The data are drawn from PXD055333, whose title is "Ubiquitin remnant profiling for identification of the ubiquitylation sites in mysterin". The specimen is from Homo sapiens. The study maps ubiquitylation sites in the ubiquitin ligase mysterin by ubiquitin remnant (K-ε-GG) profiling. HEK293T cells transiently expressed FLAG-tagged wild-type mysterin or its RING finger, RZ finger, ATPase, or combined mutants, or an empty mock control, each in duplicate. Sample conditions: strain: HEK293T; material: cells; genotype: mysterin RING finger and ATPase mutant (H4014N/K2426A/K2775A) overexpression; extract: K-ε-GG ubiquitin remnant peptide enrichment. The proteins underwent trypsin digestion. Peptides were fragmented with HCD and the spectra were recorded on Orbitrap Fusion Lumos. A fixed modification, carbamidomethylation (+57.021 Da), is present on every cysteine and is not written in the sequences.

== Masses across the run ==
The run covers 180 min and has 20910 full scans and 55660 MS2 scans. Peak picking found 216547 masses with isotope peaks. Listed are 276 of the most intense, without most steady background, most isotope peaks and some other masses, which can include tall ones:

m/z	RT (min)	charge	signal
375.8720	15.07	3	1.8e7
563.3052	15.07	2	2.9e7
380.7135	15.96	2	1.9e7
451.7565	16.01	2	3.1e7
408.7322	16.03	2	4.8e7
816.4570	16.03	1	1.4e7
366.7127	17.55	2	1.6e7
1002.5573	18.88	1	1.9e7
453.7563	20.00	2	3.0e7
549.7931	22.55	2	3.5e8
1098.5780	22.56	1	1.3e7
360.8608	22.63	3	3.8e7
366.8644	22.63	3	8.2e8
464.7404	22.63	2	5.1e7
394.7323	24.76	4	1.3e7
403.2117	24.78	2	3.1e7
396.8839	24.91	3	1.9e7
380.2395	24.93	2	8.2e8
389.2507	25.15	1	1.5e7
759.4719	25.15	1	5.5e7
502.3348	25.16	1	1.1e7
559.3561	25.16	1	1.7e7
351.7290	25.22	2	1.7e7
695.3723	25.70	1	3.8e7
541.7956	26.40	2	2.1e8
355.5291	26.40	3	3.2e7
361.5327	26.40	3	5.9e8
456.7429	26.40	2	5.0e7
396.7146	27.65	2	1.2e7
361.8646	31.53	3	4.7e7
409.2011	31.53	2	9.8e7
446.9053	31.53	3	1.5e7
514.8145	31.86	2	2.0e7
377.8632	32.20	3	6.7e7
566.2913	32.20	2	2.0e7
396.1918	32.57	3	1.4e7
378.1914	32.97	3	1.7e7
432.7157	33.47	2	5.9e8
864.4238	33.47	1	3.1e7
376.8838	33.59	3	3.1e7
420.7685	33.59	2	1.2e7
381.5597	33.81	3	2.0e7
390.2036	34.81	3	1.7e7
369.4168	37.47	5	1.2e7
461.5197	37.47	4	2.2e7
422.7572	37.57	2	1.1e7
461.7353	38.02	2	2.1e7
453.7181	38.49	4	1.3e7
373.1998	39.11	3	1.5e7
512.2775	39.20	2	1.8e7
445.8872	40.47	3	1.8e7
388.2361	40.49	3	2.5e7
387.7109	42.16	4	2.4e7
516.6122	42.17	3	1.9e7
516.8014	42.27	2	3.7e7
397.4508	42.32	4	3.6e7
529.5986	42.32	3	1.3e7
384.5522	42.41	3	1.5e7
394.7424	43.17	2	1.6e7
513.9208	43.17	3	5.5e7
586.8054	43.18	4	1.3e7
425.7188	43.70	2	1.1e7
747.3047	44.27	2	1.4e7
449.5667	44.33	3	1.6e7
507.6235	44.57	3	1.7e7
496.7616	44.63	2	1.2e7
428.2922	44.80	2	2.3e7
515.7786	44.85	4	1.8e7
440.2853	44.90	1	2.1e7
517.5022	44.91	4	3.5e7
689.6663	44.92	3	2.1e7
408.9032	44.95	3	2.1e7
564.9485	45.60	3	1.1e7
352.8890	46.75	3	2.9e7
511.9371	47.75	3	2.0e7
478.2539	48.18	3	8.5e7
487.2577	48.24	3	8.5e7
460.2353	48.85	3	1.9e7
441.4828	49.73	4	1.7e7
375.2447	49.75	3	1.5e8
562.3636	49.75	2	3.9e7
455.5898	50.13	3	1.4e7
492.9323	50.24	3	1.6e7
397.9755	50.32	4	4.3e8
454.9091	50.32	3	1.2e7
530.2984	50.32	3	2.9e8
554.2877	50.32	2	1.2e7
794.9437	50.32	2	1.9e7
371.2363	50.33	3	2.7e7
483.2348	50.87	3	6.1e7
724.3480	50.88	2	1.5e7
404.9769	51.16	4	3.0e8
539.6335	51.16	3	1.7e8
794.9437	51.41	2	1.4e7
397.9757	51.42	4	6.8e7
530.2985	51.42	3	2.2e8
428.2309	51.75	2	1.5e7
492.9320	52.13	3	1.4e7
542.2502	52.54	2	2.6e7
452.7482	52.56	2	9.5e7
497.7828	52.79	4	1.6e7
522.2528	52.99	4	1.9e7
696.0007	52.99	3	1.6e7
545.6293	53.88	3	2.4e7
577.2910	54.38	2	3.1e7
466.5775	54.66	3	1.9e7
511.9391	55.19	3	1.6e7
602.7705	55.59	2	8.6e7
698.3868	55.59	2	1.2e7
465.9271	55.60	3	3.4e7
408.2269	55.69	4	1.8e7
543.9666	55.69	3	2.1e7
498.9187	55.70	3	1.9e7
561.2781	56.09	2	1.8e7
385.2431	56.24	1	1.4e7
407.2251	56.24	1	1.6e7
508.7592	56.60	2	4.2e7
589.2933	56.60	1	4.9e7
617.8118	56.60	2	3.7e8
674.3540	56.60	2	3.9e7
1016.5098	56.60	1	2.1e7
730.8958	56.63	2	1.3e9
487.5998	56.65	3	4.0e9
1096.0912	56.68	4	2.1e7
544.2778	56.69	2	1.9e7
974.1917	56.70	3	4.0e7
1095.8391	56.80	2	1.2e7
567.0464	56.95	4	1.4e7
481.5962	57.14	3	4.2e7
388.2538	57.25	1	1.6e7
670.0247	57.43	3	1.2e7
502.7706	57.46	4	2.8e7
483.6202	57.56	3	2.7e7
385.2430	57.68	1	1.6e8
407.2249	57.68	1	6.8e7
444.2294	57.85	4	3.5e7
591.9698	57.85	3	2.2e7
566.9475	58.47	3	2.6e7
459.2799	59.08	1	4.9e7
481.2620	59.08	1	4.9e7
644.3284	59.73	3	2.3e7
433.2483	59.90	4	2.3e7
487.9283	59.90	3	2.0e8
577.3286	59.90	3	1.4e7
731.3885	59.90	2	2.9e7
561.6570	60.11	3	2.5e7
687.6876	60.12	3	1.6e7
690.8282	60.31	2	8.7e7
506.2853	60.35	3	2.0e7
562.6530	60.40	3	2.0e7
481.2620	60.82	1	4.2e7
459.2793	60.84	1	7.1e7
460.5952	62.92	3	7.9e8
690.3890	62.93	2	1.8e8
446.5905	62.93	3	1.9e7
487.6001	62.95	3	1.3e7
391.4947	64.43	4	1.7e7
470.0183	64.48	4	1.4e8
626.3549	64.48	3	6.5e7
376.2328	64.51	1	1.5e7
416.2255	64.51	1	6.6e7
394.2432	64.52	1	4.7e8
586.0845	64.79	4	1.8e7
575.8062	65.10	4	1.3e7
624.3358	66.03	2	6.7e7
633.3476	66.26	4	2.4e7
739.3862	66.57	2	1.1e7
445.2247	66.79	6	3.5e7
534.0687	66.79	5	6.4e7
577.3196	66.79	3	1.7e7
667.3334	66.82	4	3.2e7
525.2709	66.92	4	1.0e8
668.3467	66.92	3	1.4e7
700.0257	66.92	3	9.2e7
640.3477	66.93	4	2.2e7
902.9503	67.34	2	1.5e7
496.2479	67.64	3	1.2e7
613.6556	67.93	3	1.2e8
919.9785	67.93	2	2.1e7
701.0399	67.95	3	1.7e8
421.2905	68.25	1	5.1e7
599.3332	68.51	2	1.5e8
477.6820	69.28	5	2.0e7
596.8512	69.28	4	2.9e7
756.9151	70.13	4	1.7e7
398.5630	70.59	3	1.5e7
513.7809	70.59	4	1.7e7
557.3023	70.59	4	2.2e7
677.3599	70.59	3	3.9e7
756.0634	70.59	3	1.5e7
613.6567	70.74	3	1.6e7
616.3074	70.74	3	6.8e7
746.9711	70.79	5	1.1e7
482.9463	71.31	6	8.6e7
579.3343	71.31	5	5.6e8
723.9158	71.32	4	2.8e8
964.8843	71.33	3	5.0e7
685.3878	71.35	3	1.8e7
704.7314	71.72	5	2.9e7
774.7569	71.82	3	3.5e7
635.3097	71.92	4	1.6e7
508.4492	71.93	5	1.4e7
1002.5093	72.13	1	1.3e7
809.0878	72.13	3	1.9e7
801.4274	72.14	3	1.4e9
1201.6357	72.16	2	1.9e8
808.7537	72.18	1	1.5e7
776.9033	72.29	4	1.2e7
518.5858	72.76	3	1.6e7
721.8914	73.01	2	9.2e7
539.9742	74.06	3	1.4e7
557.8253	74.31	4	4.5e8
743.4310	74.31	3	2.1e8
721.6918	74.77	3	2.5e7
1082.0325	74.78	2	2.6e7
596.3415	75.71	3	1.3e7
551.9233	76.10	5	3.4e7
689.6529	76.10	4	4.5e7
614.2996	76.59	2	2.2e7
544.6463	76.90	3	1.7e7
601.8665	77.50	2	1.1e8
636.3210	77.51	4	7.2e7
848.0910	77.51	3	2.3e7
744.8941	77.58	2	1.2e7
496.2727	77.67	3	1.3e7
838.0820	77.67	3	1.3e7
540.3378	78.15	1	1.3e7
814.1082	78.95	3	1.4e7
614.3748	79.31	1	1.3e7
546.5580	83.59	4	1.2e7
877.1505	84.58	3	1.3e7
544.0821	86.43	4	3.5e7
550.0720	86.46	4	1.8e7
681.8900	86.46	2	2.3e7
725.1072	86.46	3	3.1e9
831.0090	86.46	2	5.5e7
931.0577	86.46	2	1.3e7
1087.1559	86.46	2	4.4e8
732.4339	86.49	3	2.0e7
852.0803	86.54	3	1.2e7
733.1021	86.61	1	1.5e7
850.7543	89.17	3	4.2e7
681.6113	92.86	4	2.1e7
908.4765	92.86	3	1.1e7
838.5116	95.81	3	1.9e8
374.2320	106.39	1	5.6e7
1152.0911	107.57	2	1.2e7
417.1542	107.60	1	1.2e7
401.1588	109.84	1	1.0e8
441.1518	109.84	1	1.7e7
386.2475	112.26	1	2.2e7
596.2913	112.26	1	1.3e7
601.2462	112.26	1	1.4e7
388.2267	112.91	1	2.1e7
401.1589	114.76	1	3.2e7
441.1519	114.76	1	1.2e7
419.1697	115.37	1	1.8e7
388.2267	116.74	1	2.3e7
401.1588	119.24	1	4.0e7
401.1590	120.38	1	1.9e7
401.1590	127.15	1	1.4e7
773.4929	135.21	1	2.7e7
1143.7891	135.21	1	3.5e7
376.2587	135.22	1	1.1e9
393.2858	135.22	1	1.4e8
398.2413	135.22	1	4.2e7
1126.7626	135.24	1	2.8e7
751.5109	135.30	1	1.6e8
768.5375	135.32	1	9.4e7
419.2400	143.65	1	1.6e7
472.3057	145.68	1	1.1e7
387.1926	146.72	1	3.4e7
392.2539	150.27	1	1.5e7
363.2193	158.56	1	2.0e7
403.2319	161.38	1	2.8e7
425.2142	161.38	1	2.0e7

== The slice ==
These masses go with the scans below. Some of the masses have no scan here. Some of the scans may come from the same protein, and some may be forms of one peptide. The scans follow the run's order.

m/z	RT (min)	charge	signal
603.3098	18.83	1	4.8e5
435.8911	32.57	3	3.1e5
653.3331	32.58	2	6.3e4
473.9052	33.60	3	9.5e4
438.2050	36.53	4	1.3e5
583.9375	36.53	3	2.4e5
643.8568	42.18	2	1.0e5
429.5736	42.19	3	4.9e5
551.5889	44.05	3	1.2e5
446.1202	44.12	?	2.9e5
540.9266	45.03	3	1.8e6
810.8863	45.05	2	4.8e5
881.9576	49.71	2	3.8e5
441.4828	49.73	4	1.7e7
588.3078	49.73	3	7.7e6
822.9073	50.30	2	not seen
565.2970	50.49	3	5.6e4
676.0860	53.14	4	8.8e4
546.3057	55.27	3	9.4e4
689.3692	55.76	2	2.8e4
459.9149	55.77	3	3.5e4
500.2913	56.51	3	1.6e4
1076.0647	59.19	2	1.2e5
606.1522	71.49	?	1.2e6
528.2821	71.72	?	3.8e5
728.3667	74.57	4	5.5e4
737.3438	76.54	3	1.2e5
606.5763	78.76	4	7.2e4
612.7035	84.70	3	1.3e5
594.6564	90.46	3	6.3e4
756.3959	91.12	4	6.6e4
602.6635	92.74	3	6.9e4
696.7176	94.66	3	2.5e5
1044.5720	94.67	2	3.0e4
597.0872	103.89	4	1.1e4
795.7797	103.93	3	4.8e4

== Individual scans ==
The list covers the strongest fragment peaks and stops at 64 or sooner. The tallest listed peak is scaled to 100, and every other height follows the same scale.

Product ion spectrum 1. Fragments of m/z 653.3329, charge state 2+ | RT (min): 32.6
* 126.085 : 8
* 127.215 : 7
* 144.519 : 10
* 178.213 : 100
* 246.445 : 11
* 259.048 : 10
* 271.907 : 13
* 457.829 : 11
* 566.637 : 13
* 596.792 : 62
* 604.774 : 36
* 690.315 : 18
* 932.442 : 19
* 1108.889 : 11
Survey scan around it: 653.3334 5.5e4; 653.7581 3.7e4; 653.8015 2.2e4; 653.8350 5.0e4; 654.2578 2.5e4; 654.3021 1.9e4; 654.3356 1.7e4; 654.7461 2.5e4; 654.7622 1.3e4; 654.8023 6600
Candidates:
#1 IPYK[+114.0429]YEHNK 90%
From: Guanine nucleotide-binding protein G(q) subunit alpha (GNAQ, P50148)
Interpreted peaks: y8(2+) = 596.792; y5 = 690.315; y6 = 932.442

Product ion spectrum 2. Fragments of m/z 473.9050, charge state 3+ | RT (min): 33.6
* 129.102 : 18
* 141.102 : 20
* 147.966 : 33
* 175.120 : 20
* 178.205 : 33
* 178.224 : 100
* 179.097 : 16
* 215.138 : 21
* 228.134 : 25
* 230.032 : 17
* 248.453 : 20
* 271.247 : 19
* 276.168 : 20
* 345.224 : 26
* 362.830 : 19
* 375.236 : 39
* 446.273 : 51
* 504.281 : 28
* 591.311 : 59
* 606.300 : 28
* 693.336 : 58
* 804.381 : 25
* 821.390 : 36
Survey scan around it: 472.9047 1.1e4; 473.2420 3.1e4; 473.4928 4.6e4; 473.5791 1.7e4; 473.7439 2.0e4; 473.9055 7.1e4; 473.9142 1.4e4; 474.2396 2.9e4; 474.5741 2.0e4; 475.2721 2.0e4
Candidates:
#1 LNEK[+114.0429]QSCTVAR 99%
From: 55 kDa erythrocyte membrane protein (MPP1, Q00013)
Interpreted peaks: y1 = 175.120; b2 = 228.134; y3 = 345.224; y4 = 446.273; y5 = 606.300; y6 = 693.336; y7 = 821.390

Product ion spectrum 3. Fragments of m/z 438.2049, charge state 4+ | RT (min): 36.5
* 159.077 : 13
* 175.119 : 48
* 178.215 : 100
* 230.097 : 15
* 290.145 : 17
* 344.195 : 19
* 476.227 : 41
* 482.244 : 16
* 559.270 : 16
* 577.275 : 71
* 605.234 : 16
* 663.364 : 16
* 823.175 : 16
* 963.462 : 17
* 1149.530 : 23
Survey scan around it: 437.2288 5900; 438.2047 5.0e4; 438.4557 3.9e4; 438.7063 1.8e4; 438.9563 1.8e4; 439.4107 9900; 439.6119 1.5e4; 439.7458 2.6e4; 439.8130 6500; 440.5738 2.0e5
Candidates:
#1 K[+114.0429]TPCGEGSK[+114.0429]TWDR 90%
From: Small ribosomal subunit protein uS10 (RPS20, P60866)
Interpreted peaks: y1 = 175.119; y2 = 290.145; b2 = 344.195; y3 = 476.227; y7(2+) = 482.244; y4-H2O = 559.270; y4 = 577.275; y7 = 963.462; y9 = 1149.530

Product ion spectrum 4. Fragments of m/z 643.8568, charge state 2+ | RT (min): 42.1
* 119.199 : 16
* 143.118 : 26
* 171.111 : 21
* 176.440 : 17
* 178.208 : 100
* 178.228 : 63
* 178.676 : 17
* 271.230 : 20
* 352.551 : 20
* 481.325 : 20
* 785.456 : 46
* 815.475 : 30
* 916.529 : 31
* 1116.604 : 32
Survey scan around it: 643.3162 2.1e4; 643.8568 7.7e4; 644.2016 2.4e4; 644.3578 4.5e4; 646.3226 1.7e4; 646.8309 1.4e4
Candidates:
#1 AVEATGEK[+114.0429]VLR 90%
From: Protein UXT (UXT, Q9UBK9)
Interpreted peaks: a2 = 143.118; b2 = 171.111; y6 = 815.475; y7 = 916.529; y9 = 1116.604

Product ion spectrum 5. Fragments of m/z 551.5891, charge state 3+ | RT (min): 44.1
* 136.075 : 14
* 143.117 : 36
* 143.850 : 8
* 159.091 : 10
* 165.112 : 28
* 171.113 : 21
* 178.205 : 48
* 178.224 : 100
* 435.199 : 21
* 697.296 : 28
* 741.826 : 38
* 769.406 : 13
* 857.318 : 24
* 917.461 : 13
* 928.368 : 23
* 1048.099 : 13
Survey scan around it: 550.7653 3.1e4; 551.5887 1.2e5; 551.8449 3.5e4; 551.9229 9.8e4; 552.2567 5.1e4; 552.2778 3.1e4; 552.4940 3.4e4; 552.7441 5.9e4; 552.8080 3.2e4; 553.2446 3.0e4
Candidates:
#1 AVPTNK[+114.0429]ACFDCGAK 90%
From: ADP-ribosylation factor GTPase-activating protein 2 (ARFGAP2, Q8N6H7)
Interpreted peaks: a2 = 143.117; b2 = 171.113; y4 = 435.199; y6 = 697.296; y12(2+) = 741.826; y7 = 857.318; y8 = 928.368

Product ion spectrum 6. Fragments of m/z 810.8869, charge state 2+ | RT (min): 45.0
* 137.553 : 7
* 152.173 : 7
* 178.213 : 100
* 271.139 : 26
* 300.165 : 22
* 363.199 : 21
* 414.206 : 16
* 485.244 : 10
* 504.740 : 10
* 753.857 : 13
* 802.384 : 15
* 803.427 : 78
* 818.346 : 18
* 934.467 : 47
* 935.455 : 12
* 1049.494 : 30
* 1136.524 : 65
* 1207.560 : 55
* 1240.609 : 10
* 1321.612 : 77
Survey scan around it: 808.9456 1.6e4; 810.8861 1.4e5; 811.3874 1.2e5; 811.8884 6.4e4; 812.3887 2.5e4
Candidates:
#1 GK[+114.0429]NASDMPETITSR 99%
From: Signal peptide peptidase (HM13, Q8TCT9)
Interpreted peaks: b2 = 300.165; y3 = 363.199; b3 = 414.206; b4 = 485.244; y7 = 803.427; b7 = 818.346; y8 = 934.467; y9 = 1049.494; y10 = 1136.524; y11 = 1207.560; y12 = 1321.612

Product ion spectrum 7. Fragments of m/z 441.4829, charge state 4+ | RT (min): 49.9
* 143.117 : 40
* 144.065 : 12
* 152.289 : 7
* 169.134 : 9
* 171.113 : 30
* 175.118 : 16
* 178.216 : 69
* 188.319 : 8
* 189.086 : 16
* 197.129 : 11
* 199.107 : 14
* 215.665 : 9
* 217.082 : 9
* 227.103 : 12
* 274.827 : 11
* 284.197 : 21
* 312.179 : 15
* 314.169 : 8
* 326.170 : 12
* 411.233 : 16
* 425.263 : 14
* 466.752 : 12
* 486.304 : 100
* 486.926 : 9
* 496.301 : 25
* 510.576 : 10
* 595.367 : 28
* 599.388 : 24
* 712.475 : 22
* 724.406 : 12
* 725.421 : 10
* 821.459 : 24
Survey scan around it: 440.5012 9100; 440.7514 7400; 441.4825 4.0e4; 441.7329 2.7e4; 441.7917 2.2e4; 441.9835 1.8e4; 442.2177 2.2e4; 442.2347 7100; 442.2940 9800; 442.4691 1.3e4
Candidates:
#1 DTGK[+114.0429]TPVEPEVAIHR 99%
From: Small ribosomal subunit protein uS10 (RPS20, P60866)
Interpreted peaks: y1 = 175.118; a2 = 189.086; b2 = 217.082; internal VAI = 284.197; y2 = 312.179; internal PVE = 326.170; y7(2+) = 411.233; y3 = 425.263; y8-H2O(2+) = 466.752; y4 = 496.301; y5 = 595.367; y6 = 724.406; y7 = 821.459

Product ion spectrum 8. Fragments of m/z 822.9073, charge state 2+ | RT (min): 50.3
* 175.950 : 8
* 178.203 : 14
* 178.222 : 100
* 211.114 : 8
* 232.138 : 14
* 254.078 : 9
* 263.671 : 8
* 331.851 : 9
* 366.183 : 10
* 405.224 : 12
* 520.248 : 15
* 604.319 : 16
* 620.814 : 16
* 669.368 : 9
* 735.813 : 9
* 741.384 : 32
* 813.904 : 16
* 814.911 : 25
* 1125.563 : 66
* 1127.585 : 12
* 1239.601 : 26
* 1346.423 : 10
Candidates:
#1 K[+114.0429]YNPTWHCIVGR 90%
From: Dynein light chain 1, cytoplasmic (DYNLL1, P63167) (or a close relative)
Interpreted peaks: y2 = 232.138; b3 = 520.248; y5 = 604.319; y6 = 741.384; p-H2O(2+) = 813.904; y9 = 1125.563; y10 = 1239.601

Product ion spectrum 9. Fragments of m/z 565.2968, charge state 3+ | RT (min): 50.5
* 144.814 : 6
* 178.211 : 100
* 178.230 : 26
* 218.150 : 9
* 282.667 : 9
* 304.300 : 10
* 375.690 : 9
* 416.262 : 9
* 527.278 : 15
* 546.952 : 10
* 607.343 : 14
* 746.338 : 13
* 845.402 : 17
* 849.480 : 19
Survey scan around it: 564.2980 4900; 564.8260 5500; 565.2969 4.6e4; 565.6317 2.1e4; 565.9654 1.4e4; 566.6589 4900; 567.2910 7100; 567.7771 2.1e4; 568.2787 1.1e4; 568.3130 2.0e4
Candidates:
#1 KGSEQESVK[+114.0429]EFLAK 90%
From: cAMP-dependent protein kinase catalytic subunit alpha (PRKACA, P17612)
Interpreted peaks: y2 = 218.150; y5 = 607.343; b7 = 746.338; b8 = 845.402; y6 = 849.480

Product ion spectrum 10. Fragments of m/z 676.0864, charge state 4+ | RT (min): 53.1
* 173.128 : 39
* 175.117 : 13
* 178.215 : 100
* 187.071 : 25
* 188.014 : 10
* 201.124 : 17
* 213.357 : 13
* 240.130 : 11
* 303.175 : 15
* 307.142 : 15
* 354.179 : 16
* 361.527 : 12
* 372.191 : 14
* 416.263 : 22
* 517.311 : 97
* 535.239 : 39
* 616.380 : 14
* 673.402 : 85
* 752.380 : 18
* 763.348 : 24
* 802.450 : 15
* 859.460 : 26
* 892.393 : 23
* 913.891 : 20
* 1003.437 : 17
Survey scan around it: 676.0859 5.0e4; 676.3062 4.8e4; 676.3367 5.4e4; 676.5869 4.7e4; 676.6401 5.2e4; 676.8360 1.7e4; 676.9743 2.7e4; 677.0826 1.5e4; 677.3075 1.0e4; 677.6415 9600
Candidates:
#1 EK[+114.0429]MLAAK[+114.0429]SADGSAPAGEGEGVTLQR 40%
From: Large neutral amino acids transporter small subunit 1 (SLC7A5, Q01650), if the peptide is right
Interpreted peaks: internal VT-CO = 173.128; y1 = 175.117; internal AD = 187.071; internal VT = 201.124; y2 = 303.175; b2-H2O = 354.179; b2 = 372.191; y3 = 416.263; y4 = 517.311; y5 = 616.380; y6 = 673.402; y7 = 802.450; y8 = 859.460

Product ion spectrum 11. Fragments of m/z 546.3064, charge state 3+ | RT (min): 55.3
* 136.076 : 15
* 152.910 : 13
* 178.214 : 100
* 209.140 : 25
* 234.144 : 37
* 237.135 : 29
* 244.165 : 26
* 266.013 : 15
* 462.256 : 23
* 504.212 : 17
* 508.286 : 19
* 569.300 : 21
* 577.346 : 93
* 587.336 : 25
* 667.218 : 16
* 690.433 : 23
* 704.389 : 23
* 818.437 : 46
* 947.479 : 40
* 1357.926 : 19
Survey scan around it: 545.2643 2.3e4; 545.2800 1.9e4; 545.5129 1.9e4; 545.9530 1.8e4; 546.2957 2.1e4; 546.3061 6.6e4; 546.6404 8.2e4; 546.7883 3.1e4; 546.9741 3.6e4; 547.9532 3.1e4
Candidates:
#1 HVVLGAIENK[+114.0429]VESK 99%
From: N-alpha-acetyltransferase 10 (NAA10, P41227)
Interpreted peaks: a2 = 209.140; y2 = 234.144; b2 = 237.135; y4 = 462.256; b6 = 577.346; b7 = 690.433; y5 = 704.389; y6 = 818.437; y7 = 947.479

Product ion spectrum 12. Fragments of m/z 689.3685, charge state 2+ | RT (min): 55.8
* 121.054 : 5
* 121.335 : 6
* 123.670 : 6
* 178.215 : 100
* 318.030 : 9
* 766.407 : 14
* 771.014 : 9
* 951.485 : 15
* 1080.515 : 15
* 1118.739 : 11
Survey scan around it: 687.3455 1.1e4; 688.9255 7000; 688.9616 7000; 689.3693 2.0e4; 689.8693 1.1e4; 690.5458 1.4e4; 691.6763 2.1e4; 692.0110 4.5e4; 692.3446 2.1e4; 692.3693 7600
Candidates:
#1 ALIEGQFMAK[+114.0429]R 90%
From: Xylulose kinase (XYLB, O75191)
Interpreted peaks: y5 = 766.407; y7 = 951.485; y8 = 1080.515

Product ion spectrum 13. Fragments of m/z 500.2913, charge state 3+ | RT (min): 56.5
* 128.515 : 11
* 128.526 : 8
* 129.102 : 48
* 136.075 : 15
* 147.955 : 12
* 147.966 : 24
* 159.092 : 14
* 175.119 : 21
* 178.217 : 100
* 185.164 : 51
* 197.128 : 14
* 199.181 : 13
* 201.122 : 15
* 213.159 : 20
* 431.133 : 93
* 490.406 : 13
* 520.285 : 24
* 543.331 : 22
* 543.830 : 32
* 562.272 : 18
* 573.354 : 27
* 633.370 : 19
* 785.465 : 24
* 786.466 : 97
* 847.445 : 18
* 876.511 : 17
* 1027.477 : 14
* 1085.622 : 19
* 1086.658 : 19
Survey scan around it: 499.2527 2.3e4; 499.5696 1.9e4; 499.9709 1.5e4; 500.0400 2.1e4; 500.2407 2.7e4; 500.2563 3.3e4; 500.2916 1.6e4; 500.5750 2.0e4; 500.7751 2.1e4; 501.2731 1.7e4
Candidates: no reliable match

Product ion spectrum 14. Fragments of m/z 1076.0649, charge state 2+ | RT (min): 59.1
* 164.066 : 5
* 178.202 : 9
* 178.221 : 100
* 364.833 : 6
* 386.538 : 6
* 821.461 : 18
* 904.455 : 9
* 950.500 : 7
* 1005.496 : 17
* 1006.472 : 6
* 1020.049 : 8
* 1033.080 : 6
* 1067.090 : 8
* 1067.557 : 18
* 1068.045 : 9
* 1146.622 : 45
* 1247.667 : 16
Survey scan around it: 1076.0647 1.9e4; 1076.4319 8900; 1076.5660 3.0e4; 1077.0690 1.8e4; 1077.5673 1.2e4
Candidates:
#1 [+42.0106]-AFKDTGK[+114.0429]TPVEPEVAIHR 45%
#2 [+42.0106]-AFK[+114.0429]DTGKTPVEPEVAIHR 15%
Too few site-determining ions to place the modification firmly.
From: Small ribosomal subunit protein uS10 (RPS20, P60866), if the peptide is right
Interpreted peaks for the first candidate: y7 = 821.461; b7 = 904.455; y8 = 950.500; b8 = 1005.496; y10 = 1146.622; y11 = 1247.667

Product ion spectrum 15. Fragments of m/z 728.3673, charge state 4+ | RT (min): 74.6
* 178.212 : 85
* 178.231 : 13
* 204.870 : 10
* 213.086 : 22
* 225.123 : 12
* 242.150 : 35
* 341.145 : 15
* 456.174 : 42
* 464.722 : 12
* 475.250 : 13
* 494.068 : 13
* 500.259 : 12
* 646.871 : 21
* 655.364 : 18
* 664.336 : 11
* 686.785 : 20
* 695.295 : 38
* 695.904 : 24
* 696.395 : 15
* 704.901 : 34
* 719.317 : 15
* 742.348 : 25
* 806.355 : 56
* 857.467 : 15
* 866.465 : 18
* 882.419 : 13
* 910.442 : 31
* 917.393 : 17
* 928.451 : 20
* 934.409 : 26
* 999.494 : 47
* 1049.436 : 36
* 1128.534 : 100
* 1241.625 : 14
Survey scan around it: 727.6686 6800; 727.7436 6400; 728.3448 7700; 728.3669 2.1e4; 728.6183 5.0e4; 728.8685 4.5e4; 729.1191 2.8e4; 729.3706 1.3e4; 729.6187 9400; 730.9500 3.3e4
Candidates:
#1 LQFK[+114.0429]DHIVLTVLPDQDQSDEAQEK 90%
From: Ribosomal oxygenase 2 (RIOX2, Q8IUF8)
Interpreted peaks: b2-NH3 = 225.123; b2 = 242.150; internal PDQ = 341.145; internal PDQD = 456.174; y4 = 475.250; b10(2+) = 655.364; y12-NH3(2+) = 686.785; y12(2+) = 695.295; b11-H2O(2+) = 695.904; b11-NH3(2+) = 696.395; b11(2+) = 704.901; y6 = 719.317; y7 = 806.355; y8-NH3 = 917.393; y8 = 934.409; y9 = 1049.436

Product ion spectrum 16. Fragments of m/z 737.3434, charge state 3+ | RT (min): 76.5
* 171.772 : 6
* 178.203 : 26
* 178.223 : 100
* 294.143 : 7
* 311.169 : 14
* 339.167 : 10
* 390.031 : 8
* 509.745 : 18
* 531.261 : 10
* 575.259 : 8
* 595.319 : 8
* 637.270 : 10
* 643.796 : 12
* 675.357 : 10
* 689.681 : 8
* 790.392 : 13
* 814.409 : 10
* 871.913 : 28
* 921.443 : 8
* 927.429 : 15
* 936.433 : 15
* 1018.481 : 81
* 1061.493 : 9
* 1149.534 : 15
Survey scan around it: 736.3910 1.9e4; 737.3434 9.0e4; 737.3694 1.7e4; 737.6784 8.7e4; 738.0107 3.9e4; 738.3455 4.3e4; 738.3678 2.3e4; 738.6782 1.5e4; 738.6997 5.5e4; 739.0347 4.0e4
Candidates:
#1 [-17.0265]-QNIEDK[+114.0429]VHMPMDCINIR 99%
From: Pleckstrin homology domain-containing family B member 2 (PLEKHB2, Q96CS7)
Interpreted peaks: a3 = 311.169; b3 = 339.167; y8(2+) = 509.745; b8(2+) = 531.261; y9(2+) = 575.259; y10(2+) = 643.796; y5 = 675.357; y6 = 790.392; y12(2+) = 814.409; y13(2+) = 871.913; y7 = 921.443; y14-H2O(2+) = 927.429; y14(2+) = 936.433; y8 = 1018.481; b8 = 1061.493; y9 = 1149.534

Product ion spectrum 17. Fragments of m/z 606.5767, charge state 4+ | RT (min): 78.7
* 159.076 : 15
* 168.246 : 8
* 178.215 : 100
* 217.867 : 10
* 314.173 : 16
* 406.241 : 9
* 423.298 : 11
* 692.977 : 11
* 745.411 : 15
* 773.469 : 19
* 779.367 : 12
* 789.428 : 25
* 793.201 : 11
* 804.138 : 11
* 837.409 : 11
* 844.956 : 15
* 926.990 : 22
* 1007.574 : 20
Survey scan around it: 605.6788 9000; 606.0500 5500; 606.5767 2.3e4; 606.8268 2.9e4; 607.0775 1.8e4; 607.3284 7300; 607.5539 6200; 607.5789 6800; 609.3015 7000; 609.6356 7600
Candidates:
#1 SAVDVVFQAQK[+114.0429]EPHPLQFLR 90%
From: Elongator complex protein 6 (ELP6, Q0PNE2)
Interpreted peaks: b2 = 159.076; internal VDV = 314.173; y6 = 773.469; y12(2+) = 789.428; y14(2+) = 926.990; y8 = 1007.574

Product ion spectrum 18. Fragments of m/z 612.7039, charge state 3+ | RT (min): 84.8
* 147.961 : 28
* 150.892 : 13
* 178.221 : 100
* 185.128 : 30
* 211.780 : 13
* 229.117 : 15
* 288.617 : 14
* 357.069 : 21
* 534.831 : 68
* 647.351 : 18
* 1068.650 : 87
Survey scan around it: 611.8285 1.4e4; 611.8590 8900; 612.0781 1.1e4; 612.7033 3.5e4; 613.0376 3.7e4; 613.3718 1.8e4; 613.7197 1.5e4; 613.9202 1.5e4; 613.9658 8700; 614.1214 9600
Candidates:
#1 IAILDIEPQTLK[+114.0429]IVR 60%
From: 55 kDa erythrocyte membrane protein (MPP1, Q00013), if the peptide is right
Interpreted peaks: b2 = 185.128; internal LD = 229.117; y8(2+) = 534.831; y8 = 1068.650

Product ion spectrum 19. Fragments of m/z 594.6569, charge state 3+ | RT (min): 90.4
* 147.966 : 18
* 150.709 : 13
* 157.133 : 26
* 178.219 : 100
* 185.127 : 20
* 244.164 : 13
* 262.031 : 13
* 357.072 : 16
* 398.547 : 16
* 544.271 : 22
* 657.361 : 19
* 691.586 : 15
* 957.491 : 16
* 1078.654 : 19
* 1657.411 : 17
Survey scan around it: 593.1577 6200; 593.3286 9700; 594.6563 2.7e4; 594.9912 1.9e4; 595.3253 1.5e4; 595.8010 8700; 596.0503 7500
Candidates:
#1 ALVDALK[+114.0429]NWIEGNPK 90%
From: Antiviral innate immune response receptor RIG-I (RIGI, O95786)
Interpreted peaks: a2 = 157.133; b2 = 185.127; y2 = 244.164; y5 = 544.271; y6 = 657.361; y8 = 957.491

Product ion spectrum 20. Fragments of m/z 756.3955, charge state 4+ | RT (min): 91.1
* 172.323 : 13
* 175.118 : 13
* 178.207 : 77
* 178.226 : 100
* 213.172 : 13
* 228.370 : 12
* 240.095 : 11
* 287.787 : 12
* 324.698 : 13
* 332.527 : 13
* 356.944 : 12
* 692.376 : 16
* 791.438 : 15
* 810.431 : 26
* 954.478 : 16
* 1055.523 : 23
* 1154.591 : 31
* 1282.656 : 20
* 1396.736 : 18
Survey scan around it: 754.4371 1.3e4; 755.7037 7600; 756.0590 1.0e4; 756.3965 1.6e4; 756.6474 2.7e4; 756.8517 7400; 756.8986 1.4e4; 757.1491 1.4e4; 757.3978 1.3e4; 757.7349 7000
Candidates:
#1 DLKPENLLIDQQGYIQVTDFGFAK[+114.0429]R 75%
#2 DLKPENLLIDQQGYLQVTDFGFAK[+114.0429]R 15%
Leucine and isoleucine cannot be told apart here.
From: cAMP-dependent protein kinase catalytic subunit alpha (PRKACA, P17612) (or a close relative)
Interpreted peaks for the first candidate: y1 = 175.118; y5 = 692.376; b7 = 810.431; y7 = 954.478; y8 = 1055.523; y9 = 1154.591; y10 = 1282.656

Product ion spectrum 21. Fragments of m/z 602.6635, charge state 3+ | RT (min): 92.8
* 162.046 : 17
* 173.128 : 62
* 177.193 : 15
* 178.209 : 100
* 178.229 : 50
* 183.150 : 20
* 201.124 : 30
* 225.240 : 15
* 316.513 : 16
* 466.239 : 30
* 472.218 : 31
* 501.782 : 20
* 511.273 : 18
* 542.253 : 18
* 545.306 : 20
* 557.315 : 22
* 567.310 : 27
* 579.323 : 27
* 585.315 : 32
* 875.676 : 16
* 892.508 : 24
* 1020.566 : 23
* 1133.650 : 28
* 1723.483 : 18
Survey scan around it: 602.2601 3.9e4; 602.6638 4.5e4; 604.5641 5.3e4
Candidates:
#1 SLEETIIQK[+114.0429]AISGFR 90%
From: Golgi-specific brefeldin A-resistance guanine nucleotide exchange factor 1 (GBF1, Q92538)
Interpreted peaks: a2 = 173.128; b2 = 201.124; y4 = 466.239; y8-H2O(2+) = 501.782; b5-H2O = 542.253; y5 = 579.323; y7 = 892.508; y8 = 1020.566; y9 = 1133.650

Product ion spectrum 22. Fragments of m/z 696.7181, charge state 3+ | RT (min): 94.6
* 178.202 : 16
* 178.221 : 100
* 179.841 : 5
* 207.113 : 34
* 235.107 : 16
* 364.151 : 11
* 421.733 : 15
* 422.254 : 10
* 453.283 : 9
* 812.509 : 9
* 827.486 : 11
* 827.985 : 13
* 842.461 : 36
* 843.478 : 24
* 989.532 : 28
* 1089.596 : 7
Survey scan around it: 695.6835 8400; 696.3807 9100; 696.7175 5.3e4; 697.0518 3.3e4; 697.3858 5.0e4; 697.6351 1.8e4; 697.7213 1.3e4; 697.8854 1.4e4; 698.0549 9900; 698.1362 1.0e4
Candidates:
#1 SFEAPIK[+114.0429]LVFPQDLLEK 90%
From: Signal peptide peptidase (HM13, Q8TCT9)
Interpreted peaks: a2 = 207.113; b2 = 235.107; b3 = 364.151; y7(2+) = 421.733; internal PIK[+114.0429] = 453.283; internal PIK[+114.0429]LVF = 812.509; y13(2+) = 827.486; y13(2+) M+1 = 827.985; y7 = 842.461; y8 = 989.532

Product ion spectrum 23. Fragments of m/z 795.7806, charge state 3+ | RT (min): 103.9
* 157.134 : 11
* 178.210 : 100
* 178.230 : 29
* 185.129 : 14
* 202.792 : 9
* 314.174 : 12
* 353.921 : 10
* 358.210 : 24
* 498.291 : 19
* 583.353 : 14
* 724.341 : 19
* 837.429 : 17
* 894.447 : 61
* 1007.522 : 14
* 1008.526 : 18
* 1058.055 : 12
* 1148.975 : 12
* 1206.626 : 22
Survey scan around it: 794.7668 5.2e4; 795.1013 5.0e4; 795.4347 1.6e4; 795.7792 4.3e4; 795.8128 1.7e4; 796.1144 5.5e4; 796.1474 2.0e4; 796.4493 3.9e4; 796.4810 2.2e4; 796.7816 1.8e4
Candidates:
#1 ALEALVAK[+114.0429]GLVQALGLSNFNSR 90%
From: Aldo-keto reductase family 1 member A1 (AKR1A1, P14550)
Interpreted peaks: a2 = 157.134; b2 = 185.129; b3 = 314.174; b5 = 498.291; y6 = 724.341; y7 = 837.429; y8 = 894.447; y9 = 1007.522; y11 = 1206.626

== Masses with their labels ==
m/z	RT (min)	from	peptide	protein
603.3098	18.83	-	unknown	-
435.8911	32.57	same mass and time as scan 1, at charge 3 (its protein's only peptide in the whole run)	IPYK[+114.0429]YEHNK	GNAQ (rests on one peptide)
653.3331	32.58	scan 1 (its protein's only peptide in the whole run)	IPYK[+114.0429]YEHNK	GNAQ (rests on one peptide)
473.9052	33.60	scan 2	LNEK[+114.0429]QSCTVAR	MPP1
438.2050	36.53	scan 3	K[+114.0429]TPCGEGSK[+114.0429]TWDR	RPS20
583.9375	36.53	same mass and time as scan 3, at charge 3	K[+114.0429]TPCGEGSK[+114.0429]TWDR	RPS20
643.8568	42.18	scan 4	AVEATGEK[+114.0429]VLR	UXT
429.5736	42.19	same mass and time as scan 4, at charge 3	AVEATGEK[+114.0429]VLR	UXT
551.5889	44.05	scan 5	AVPTNK[+114.0429]ACFDCGAK	ARFGAP2
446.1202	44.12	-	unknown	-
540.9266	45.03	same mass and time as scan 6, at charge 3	GK[+114.0429]NASDMPETITSR	HM13
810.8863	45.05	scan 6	GK[+114.0429]NASDMPETITSR	HM13
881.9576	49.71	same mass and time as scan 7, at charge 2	DTGK[+114.0429]TPVEPEVAIHR	RPS20
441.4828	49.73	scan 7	DTGK[+114.0429]TPVEPEVAIHR	RPS20
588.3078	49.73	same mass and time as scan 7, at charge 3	DTGK[+114.0429]TPVEPEVAIHR	RPS20
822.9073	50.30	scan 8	K[+114.0429]YNPTWHCIVGR	DYNLL1 (or a close relative)
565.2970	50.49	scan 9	KGSEQESVK[+114.0429]EFLAK	PRKACA
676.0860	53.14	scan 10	EK[+114.0429]MLAAK[+114.0429]SADGSAPAGEGEGVTLQR (only a guess)	SLC7A5, if the peptide is right
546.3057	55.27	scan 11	HVVLGAIENK[+114.0429]VESK	NAA10
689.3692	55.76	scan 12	ALIEGQFMAK[+114.0429]R	XYLB
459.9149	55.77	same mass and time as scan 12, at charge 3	ALIEGQFMAK[+114.0429]R	XYLB
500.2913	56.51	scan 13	unknown	-
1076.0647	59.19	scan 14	[+42.0106]-AFKDTGK[+114.0429]TPVEPEVAIHR (only a guess)	RPS20, if the peptide is right
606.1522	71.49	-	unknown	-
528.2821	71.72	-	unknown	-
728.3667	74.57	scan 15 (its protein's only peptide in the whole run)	LQFK[+114.0429]DHIVLTVLPDQDQSDEAQEK	RIOX2 (rests on one peptide)
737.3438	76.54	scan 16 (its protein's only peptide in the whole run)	[-17.0265]-QNIEDK[+114.0429]VHMPMDCINIR	PLEKHB2 (rests on one peptide)
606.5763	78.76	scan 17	SAVDVVFQAQK[+114.0429]EPHPLQFLR	ELP6
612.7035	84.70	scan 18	IAILDIEPQTLK[+114.0429]IVR (uncertain)	MPP1, if the peptide is right
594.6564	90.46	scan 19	ALVDALK[+114.0429]NWIEGNPK	RIGI
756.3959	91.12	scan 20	DLKPENLLIDQQGYIQVTDFGFAK[+114.0429]R (I or L uncertain)	PRKACA (or a close relative)
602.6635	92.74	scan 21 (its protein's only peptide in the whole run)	SLEETIIQK[+114.0429]AISGFR	GBF1 (rests on one peptide)
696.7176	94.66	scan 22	SFEAPIK[+114.0429]LVFPQDLLEK	HM13
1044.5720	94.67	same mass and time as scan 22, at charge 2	SFEAPIK[+114.0429]LVFPQDLLEK	HM13
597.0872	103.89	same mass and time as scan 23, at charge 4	ALEALVAK[+114.0429]GLVQALGLSNFNSR	AKR1A1
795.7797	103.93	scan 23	ALEALVAK[+114.0429]GLVQALGLSNFNSR	AKR1A1

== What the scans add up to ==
- Scans 3 and 7: 2 peptides of Small ribosomal subunit protein uS10 (RPS20, P60866). These scans cover residues 5-19 and 67-79 of its 119 residues. Scan 14 may belong here too.
- Scans 6 and 22: 2 peptides of Signal peptide peptidase (HM13, Q8TCT9). These scans cover residues 60-73 and 235-251 of its 377 residues.
- Scans 9 and 20: 2 peptides of cAMP-dependent protein kinase catalytic subunit alpha (PRKACA, P17612). These scans cover residues 9-22 and 167-191 of its 351 residues. 1 of the peptides could also come from a close relative.